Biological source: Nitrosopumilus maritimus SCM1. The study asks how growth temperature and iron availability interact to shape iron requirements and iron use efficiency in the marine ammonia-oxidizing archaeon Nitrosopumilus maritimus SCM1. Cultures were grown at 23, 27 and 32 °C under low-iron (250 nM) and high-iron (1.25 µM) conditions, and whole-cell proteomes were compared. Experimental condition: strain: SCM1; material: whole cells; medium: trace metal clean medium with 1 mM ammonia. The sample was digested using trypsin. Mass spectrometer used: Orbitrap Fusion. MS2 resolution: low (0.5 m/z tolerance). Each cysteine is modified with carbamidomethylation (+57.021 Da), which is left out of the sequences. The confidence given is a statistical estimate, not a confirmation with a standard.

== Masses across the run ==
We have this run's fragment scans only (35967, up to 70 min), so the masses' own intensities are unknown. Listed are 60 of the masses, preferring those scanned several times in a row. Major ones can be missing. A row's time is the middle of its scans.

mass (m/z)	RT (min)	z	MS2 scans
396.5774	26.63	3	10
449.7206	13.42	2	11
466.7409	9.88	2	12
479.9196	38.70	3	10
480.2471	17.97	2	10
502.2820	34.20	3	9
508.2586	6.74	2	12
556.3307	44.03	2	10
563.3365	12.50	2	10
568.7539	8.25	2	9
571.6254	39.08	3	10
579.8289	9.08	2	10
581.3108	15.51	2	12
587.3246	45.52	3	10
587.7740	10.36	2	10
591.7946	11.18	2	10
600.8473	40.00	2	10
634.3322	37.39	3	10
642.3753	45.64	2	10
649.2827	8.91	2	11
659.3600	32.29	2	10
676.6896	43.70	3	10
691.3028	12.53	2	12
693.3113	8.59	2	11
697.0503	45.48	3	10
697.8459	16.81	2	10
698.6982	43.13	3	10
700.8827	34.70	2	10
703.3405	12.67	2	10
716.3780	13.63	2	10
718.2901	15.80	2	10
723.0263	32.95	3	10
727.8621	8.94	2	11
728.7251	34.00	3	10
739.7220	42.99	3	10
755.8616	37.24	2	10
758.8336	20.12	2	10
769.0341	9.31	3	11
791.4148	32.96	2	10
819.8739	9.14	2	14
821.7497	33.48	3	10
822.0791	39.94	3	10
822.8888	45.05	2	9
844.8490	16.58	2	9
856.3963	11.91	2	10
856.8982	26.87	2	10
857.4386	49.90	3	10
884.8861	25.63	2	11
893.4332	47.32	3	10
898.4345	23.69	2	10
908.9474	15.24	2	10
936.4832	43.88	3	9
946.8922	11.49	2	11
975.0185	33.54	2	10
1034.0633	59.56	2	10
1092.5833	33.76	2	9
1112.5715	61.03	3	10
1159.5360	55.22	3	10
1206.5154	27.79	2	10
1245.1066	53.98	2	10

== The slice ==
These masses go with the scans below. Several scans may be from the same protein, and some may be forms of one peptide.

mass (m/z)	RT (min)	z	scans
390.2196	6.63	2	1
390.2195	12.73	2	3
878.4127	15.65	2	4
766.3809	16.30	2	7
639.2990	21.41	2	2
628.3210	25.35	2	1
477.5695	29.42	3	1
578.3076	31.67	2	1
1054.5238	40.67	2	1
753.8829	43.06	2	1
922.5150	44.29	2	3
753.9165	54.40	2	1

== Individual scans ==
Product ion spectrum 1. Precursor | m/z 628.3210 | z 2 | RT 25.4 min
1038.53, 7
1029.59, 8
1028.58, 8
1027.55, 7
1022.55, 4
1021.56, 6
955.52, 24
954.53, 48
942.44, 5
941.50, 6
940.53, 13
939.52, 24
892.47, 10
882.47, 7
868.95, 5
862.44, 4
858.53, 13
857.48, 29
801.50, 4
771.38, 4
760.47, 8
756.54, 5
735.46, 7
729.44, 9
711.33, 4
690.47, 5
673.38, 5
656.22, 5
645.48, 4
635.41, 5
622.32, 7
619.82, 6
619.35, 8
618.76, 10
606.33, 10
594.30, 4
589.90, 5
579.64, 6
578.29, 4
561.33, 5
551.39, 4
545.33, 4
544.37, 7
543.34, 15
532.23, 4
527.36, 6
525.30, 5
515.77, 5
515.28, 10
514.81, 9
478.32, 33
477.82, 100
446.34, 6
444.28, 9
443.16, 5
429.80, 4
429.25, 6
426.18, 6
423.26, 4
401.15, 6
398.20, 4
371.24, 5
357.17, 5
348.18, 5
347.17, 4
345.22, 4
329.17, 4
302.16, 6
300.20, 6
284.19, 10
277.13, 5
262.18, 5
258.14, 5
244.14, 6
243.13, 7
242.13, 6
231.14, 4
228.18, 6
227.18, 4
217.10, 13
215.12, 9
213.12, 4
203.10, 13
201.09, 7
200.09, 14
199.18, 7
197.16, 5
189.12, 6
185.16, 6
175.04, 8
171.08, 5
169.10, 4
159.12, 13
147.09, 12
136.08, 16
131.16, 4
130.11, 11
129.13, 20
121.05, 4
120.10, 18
Call: SDVPPDLQAWK, probability 0.99
Fragment ions: 477.82 [y8++] | 954.53 [y8] | 857.48 [y7] | 955.52 [y8 13C] | 129.13 [y1-H2O] | 858.53 [y7 13C] | 159.12 [imm. W] | 203.10 [b2] | 147.09 [y1] | 515.28 [y4-NH3] | 284.19 [b3-H2O] | 760.47 [y6] | 175.04 [a2] | 302.16 [b3] | 185.16 [b2-H2O] | 371.24 [a4] | 532.23 [y4] | 645.48 [y5]

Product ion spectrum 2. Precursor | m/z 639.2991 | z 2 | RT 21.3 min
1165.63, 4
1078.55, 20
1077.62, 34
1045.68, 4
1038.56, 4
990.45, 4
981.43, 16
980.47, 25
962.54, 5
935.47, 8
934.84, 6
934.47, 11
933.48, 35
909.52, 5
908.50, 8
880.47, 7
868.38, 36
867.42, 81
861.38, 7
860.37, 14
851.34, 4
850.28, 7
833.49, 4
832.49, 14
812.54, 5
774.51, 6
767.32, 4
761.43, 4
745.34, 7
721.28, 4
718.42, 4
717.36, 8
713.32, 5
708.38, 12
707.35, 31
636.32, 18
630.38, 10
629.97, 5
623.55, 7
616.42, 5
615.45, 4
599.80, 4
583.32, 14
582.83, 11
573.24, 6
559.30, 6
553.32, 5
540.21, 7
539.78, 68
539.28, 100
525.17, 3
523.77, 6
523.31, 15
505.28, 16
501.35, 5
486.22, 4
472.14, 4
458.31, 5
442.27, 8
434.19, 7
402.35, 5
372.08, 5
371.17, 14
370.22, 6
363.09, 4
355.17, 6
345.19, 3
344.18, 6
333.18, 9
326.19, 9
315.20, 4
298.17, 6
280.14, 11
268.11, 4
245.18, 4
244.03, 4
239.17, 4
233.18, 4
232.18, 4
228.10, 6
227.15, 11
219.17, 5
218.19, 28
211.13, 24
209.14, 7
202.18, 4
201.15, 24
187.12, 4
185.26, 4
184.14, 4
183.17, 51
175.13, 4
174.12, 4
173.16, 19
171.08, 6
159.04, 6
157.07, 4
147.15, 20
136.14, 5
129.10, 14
Call: LSPLCAMGDDAK, probability 0.99
Fragment ions: 539.28 [y10++] | 867.42 [y8] | 183.17 [b2-H2O] | 868.38 [y8 13C] | 1077.62 [y10] | 707.35 [y7] | 218.19 [y2] | 980.47 [y9] | 201.15 [b2] | 1078.55 [y10 13C] | 147.15 [y1] | 173.16 [a2] | 636.32 [y6] | 981.43 [y9 13C] | 505.28 [y5] | 129.10 [y1-H2O] | 708.38 [y7 13C] | 280.14 [b3-H2O] | 582.83 [y11++] | 630.38 [parent-H2O++] | 333.18 [y3] | 434.19 [y8++] | 298.17 [b3] | 962.54 [y9-H2O] | 553.32 [b5-H2O] | 315.20 [y3-H2O]

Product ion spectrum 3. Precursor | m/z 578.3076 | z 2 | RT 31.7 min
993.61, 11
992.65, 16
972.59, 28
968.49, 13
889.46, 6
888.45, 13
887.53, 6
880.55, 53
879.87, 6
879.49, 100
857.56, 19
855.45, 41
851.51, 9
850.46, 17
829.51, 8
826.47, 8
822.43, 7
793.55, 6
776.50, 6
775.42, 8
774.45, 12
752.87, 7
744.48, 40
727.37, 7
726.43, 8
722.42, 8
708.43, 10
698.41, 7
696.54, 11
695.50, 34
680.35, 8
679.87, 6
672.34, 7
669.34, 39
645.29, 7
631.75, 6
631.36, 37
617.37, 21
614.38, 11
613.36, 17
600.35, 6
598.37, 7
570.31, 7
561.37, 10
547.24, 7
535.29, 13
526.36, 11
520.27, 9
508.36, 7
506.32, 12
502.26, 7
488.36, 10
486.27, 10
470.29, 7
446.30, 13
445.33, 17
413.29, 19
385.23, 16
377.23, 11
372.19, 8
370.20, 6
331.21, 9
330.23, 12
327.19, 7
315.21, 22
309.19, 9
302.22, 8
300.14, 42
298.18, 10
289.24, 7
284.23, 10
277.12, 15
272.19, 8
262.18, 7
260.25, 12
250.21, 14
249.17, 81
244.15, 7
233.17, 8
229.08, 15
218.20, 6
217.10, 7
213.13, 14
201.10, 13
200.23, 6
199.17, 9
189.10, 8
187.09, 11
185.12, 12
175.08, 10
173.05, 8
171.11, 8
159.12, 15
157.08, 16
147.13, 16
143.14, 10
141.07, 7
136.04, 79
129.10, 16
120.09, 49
Call: YLGNFDSVLK, probability 0.99
Fragment ions: 879.49 [y8] | 249.17 [a2] | 120.09 [imm. F] | 129.10 [y1-H2O] | 992.65 [y9] | 147.13 [y1] | 277.12 [b2] | 260.25 [y2] | 993.61 [y9 13C] | 561.37 [y5] | 708.43 [y6] | 822.43 [y7]

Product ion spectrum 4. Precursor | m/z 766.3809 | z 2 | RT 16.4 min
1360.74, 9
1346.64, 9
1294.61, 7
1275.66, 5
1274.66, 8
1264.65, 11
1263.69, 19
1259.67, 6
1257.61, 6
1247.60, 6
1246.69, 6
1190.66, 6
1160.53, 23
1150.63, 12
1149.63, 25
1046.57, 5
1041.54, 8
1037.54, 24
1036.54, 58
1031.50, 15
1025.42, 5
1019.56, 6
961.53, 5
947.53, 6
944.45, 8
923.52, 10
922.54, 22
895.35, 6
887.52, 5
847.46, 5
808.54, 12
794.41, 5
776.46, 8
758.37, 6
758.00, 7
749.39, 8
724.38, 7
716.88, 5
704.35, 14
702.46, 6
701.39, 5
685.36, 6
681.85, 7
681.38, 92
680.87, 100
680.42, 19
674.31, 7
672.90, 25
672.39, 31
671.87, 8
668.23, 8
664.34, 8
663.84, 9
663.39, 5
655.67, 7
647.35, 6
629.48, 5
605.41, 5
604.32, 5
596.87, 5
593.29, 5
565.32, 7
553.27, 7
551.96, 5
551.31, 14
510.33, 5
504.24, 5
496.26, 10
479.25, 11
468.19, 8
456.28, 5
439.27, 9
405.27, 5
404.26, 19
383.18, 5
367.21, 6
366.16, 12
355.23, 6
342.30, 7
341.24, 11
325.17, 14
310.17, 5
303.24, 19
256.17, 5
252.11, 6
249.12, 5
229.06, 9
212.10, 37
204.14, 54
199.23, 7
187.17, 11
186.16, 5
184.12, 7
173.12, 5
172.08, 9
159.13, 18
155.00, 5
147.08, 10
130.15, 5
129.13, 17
Call: GNPNLNNQEFTVGK, probability 0.99
Fragment ions: 680.87 [y12++] | 1036.54 [y9] | 204.14 [y2] | 1149.63 [y10] | 1037.54 [y9 13C] | 922.54 [y8] | 303.24 [y3] | 404.26 [y4] | 1263.69 [y11] | 680.42 [y6] | 129.13 [y1-H2O] | 551.31 [y5] | 1150.63 [y10 13C] | 366.16 [b4-NH3] | 808.54 [y7] | 187.17 [y2-NH3] | 479.25 [b5-NH3] | 1264.65 [y11 13C] | 923.52 [y8 13C] | 147.08 [y1] | 496.26 [b5] | 172.08 [b2] | 1360.74 [y12] | 671.87 [y12-H2O++] | 468.19 [a5] | 724.38 [b7] | 1246.69 [y11-NH3] | 355.23 [a4] | 252.11 [b3-NH3] | 1247.60 [y11-NH3 13C] | 1019.56 [y9-NH3] | 593.29 [b6-NH3] | 383.18 [b4] | 663.39 [y6-NH3] | 186.16 [y2-H2O] | 155.00 [b2-NH3] | 405.27 [y4 13C]

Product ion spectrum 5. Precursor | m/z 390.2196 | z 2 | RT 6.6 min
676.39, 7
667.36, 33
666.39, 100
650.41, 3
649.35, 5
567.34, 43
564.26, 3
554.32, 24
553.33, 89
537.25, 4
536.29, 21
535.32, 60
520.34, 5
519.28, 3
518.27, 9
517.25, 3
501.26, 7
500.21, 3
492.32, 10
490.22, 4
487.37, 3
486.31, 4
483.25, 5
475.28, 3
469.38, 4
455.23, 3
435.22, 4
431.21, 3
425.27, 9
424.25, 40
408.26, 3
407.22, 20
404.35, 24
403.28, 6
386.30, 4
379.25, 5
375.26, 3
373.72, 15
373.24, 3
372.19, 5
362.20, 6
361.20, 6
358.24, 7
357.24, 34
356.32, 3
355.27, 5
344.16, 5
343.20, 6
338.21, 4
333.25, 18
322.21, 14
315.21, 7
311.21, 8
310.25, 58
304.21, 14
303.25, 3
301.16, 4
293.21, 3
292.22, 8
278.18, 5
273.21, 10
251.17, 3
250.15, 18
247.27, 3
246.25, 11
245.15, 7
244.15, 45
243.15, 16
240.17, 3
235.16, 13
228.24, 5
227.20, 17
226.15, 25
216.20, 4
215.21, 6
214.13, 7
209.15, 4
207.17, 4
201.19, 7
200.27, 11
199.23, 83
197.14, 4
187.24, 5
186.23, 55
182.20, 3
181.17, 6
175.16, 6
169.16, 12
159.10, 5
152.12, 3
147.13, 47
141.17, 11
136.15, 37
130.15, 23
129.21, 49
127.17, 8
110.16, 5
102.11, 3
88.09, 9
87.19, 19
Call: VGSEFIK, probability 0.80
Fragment ions: 129.21 [a2 or y1-H2O] | 147.13 [y1] | 244.15 [b3] | 226.15 [b3-H2O] | 407.22 [y3] | 243.15 [y2-NH3] | 518.27 [y4-H2O] | 520.34 [b5] | 408.26 [y3 13C]

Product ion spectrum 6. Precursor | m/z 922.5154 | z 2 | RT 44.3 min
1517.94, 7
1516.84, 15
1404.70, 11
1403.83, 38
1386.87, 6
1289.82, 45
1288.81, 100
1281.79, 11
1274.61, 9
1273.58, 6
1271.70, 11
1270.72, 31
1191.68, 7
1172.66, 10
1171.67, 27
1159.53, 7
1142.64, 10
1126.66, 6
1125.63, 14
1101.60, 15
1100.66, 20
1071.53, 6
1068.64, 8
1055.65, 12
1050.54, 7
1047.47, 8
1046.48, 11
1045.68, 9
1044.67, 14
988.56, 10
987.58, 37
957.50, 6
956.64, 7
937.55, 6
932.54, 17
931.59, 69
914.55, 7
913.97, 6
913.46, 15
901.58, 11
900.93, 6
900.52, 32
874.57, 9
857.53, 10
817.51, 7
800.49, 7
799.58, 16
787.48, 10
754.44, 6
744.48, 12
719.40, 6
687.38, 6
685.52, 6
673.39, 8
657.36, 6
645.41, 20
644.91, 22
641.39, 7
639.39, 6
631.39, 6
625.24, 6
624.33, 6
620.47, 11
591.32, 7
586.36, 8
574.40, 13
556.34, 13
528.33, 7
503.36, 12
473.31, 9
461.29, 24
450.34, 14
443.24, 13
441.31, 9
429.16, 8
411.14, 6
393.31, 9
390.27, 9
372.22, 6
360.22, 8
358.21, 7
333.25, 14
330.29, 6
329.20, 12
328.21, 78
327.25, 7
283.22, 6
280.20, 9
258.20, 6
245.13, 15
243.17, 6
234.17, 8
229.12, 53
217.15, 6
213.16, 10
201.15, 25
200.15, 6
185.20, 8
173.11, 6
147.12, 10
Call: DIVLDPFIGSGQVAVVSK, probability 0.99
Fragment ions: 1288.81 [y13] | 328.21 [b3] | 931.59 [y10] | 229.12 [b2] | 1289.82 [y13 13C] | 1403.83 [y14] | 1270.72 [y13-H2O] | 201.15 [a2] | 644.91 [y13++] | 932.54 [y10 13C] | 1516.84 [y15] | 333.25 [y3] | 1044.67 [y11] | 556.34 [b5] | 503.36 [y5] | 1404.70 [y14 13C] | 857.53 [y9-NH3] | 787.48 [y8] | 147.12 [y1] | 1045.68 [y11 13C] | 441.31 [b4] | 874.57 [y9] | 234.17 [y2] | 1517.94 [y15 13C] | 800.49 [b7] | 528.33 [a5] | 1191.68 [y12] | 217.15 [y2-NH3]

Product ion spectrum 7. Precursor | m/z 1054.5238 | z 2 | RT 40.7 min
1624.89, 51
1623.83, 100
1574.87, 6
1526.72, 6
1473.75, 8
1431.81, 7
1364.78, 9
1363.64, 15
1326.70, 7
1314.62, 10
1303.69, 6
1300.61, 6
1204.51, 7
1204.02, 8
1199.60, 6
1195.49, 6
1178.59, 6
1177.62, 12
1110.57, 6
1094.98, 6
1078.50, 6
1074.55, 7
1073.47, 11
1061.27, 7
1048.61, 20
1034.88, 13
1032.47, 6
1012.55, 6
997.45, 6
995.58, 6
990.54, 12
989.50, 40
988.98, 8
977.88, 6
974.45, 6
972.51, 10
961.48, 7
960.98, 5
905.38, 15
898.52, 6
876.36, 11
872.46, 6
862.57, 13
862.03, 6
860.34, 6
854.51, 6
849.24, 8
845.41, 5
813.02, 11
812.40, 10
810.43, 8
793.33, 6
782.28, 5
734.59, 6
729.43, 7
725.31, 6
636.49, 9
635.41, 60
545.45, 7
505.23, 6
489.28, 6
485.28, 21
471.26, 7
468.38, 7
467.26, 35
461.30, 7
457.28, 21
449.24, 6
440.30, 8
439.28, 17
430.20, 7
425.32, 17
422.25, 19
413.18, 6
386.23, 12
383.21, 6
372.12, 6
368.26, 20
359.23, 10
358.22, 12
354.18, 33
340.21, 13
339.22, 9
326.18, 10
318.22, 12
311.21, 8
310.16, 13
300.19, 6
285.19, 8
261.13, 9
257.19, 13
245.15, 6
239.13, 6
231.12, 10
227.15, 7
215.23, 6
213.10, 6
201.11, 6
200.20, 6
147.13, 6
Call: GGGITVPYWEGENIPIDYK, probability 0.99
Fragment ions: 1623.83 [y13] | 635.41 [y5] | 1624.89 [y13 13C] | 467.26 [b6-H2O] | 457.28 [a6] | 485.28 [b6] | 368.26 [b5-H2O] | 1048.61 [y9] | 425.32 [y3] | 1363.64 [y11] | 257.19 [a4] | 862.57 [y7] | 310.16 [y2] | 386.23 [b5] | 1177.62 [y10] | 358.22 [a5] | 812.40 [y13++] | 636.49 [y5 13C] | 1364.78 [y11 13C] | 285.19 [b4] | 1473.75 [b14] | 468.38 [b6-H2O 13C] | 1178.59 [y10 13C] | 147.13 [y1] | 974.45 [y8-NH3] | 1526.72 [y12] | 862.03 [y14++] | 845.41 [y7-NH3]

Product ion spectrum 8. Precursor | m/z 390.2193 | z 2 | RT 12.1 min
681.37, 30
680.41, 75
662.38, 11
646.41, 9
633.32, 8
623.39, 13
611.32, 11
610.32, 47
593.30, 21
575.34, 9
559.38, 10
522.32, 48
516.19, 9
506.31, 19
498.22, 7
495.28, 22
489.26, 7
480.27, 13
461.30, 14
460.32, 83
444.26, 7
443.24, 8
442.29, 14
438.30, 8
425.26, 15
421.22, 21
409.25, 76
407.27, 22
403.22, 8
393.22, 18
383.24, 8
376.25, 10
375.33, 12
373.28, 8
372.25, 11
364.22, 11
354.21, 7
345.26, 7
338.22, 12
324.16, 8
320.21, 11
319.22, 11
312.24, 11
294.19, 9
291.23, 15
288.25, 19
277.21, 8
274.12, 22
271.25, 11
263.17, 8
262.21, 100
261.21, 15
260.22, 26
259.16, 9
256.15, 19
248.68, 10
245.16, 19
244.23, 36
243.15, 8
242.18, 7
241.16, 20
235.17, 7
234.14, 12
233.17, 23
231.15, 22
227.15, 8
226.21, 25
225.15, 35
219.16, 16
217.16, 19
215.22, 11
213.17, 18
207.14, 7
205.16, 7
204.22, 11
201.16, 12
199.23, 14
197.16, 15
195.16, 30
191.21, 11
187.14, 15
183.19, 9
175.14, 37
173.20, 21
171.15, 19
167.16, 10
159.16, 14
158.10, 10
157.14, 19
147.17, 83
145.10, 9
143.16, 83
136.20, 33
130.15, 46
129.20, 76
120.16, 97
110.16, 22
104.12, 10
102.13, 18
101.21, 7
Call: VGSEFIK, probability 0.99
Fragment ions: 120.16 [imm. F] | 147.17 [y1] | 129.20 [a2 or y1-H2O] | 680.41 [y6] | 244.23 [b3] | 681.37 [y6 13C] | 260.22 [y2] | 407.27 [y3] | 157.14 [b2] | 623.39 [y5] | 633.32 [b6] | 345.26 [a4]

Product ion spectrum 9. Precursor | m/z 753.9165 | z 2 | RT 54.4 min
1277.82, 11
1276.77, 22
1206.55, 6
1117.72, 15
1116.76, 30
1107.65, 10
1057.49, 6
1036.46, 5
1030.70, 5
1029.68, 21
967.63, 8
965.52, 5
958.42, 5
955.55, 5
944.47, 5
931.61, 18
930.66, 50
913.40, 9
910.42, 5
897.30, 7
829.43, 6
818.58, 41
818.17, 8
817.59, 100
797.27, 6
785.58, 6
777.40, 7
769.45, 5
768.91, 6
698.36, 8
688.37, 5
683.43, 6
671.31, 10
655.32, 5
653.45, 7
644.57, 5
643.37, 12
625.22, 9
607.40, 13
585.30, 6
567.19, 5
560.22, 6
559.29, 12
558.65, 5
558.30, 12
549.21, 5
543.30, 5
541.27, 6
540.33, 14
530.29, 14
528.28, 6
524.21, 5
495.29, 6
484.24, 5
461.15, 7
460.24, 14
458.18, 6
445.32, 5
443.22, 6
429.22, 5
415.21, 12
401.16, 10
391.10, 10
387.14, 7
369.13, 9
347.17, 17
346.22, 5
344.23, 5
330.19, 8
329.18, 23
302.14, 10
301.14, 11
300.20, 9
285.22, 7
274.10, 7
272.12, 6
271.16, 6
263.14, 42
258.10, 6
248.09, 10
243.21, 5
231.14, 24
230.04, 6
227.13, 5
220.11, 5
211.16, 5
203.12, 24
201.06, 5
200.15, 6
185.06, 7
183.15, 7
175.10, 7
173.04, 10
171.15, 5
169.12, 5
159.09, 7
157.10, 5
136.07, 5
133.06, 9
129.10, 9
Call: TECSVIPIFSLLK, probability 0.95; TECSVIPIFLSLK, probability 0.05
The peaks leave doubt about the order of one residue pair.
Fragment ions under the best match: 817.59 [y7] | 930.66 [y8] | 1116.76 [y10] | 203.12 [a2] | 231.14 [b2] | 1276.77 [y11] | 1029.68 [y9] | 931.61 [y8 13C] | 1117.72 [y10 13C] | 460.24 [b4-H2O or y4] | 607.40 [y5] | 559.29 [b5-H2O] | 1277.82 [y11 13C] | 391.10 [b3] | 129.10 [y1-H2O] | 560.22 [b5-H2O 13C] | 769.45 [b7-H2O] | 549.21 [a5] | 1030.70 [y9 13C] | 243.21 [y2-NH3]

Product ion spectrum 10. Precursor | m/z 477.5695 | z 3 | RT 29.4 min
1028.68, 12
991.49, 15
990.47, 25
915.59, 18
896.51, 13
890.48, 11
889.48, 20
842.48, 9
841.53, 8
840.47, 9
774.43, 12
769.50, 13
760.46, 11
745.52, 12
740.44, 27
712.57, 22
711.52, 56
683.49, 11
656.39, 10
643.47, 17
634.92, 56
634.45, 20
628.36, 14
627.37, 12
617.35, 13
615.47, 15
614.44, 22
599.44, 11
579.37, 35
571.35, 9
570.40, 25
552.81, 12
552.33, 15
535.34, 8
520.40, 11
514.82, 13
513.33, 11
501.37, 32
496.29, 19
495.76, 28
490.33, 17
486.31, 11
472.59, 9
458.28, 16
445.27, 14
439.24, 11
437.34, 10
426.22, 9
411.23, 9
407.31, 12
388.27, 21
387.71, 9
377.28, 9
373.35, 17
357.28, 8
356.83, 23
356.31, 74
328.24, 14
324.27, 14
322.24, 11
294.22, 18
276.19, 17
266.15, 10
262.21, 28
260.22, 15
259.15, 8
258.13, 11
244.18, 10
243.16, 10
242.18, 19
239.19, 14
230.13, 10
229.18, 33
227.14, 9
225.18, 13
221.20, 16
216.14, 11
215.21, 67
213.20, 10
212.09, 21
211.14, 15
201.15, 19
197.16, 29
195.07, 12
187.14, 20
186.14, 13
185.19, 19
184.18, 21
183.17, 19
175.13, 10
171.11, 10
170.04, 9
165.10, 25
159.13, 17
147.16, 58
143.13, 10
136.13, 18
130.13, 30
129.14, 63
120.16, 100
Call: NNVLTDFHLDDK, probability 0.99
Fragment ions: 120.16 [imm. F] | 129.14 [y1-H2O] | 147.16 [y1] | 229.18 [b2] | 495.76 [y8++] | 262.21 [y2] | 990.47 [y8] | 212.09 [b2-NH3] | 889.48 [y7] | 201.15 [a2] | 490.33 [y4] | 211.14 [b2-H2O] | 991.49 [y8 13C] | 552.33 [y9++] | 328.24 [b3] | 445.27 [y7++] | 627.37 [y5] | 774.43 [y6] | 890.48 [y7 13C] | 244.18 [y2-H2O] | 387.71 [y6++] | 377.28 [y3]

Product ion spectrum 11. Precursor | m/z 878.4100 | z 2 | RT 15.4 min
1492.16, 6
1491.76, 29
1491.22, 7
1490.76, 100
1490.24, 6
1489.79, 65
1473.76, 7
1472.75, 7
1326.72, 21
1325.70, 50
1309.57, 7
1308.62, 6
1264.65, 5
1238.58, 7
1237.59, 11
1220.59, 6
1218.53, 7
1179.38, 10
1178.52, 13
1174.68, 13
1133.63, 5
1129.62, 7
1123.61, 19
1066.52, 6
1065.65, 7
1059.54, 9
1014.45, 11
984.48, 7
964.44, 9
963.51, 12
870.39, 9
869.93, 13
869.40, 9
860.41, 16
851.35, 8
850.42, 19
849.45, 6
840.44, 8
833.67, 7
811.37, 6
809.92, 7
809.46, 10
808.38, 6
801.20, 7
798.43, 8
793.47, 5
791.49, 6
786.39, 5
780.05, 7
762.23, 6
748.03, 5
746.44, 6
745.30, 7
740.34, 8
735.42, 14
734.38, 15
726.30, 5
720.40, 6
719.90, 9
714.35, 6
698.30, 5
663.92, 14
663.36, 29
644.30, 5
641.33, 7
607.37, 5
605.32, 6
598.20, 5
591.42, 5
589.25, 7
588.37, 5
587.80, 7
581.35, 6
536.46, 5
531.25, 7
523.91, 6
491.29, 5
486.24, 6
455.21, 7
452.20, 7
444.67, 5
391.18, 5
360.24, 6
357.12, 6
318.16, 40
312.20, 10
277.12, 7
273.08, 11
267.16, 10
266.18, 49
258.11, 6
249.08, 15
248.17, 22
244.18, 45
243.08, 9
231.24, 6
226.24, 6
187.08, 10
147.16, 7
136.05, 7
Call: IYNQNCIDGM[+15.9949]SSIPK, probability 0.90
Fragment ions: 244.18 [y2] | 850.42 [y8] | 1123.61 [y10] | 735.42 [y7] | 963.51 [y9] | 1237.59 [y11] | 869.40 [parent-H2O++] | 964.44 [y9 13C] | 740.34 [y13++] | 851.35 [y8 13C] | 147.16 [y1] | 531.25 [y5] | 136.05 [imm. Y] | 1238.58 [y11 13C] | 277.12 [b2] | 1220.59 [y11-NH3] | 605.32 [a5] | 226.24 [y2-H2O] | 491.29 [a4] | 793.47 [b6] | 391.18 [b3]

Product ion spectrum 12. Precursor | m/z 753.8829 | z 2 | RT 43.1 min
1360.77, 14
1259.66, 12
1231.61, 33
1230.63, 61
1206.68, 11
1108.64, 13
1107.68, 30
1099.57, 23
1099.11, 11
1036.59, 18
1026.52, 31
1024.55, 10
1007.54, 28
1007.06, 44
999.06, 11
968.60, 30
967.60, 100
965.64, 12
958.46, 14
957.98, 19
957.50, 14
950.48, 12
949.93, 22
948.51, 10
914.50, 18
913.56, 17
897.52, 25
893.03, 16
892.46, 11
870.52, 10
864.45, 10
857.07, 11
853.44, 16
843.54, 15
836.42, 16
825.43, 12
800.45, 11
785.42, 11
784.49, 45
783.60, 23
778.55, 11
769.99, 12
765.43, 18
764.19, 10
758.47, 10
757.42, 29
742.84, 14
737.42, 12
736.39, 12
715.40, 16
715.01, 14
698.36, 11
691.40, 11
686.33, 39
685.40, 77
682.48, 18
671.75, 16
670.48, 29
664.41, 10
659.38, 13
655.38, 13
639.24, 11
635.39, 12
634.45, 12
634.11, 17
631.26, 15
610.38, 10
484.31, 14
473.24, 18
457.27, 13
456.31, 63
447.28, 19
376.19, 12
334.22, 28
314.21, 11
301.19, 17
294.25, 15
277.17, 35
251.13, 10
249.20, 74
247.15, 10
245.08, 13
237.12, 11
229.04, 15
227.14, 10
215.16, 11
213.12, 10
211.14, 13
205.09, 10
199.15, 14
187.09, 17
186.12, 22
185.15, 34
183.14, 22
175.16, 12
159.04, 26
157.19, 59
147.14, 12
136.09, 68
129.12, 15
Call: YLGFEIVPDYYK, probability 0.99
Fragment ions: 685.40 [y5] | 249.20 [a2] | 1230.63 [y10] | 784.49 [y6] | 686.33 [y5 13C] | 277.17 [b2] | 1231.61 [y10 13C] | 1026.52 [y8] | 334.22 [b3] | 897.52 [y7] | 473.24 [y3] | 129.12 [y1-H2O] | 1360.77 [b11] | 147.14 [y1] | 785.42 [y6 13C] | 610.38 [b5]

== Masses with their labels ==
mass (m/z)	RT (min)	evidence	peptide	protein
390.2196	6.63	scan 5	VGSEFIK (uncertain)	Uncharacterized protein (A9A534), if the peptide is right
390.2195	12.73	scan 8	VGSEFIK	Uncharacterized protein (A9A534)
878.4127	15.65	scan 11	IYNQNCIDGM[+15.9949]SSIPK	Type II methyltransferase (A9A2H6)
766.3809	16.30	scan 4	GNPNLNNQEFTVGK	Uncharacterized protein (A9A2M0)
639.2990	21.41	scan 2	LSPLCAMGDDAK	Uncharacterized protein (A9A2M0)
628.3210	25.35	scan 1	SDVPPDLQAWK	Uncharacterized protein (A9A2M0)
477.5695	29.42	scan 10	NNVLTDFHLDDK	Uncharacterized protein (A9A2M0)
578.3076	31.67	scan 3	YLGNFDSVLK	Uncharacterized protein (A9A534)
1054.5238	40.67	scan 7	GGGITVPYWEGENIPIDYK	DEAD/DEAH box helicase domain protein (A9A127)
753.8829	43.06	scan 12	YLGFEIVPDYYK	Type II methyltransferase (A9A2H6)
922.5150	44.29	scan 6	DIVLDPFIGSGQVAVVSK	Type II methyltransferase (A9A2H6)
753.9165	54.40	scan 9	TECSVIPIFSLLK	DEAD/DEAH box helicase domain protein (A9A127)

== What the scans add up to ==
- Scans 1, 2, 4 and 10: 4 peptides of Uncharacterized protein (Nmar_1363, A9A2M0). These scans cover residues 236-249, 281-304 and 314-324 of its 486 residues.
- Scans 3 and 8: 2 peptides of Uncharacterized protein (Nmar_0043, A9A534). These scans cover residues 87-96 and 102-108 of its 363 residues. Scan 5 may belong here too.
- Scans 6, 11 and 12: 3 peptides of Type II methyltransferase (Nmar_1319, A9A2H6). These scans cover residues 9-23, 207-224 and 230-241 of its 258 residues.
- Scans 7 and 9: 2 peptides of DEAD/DEAH box helicase domain protein (Nmar_0088, A9A127). These scans cover residues 54-66 and 527-545 of its 913 residues.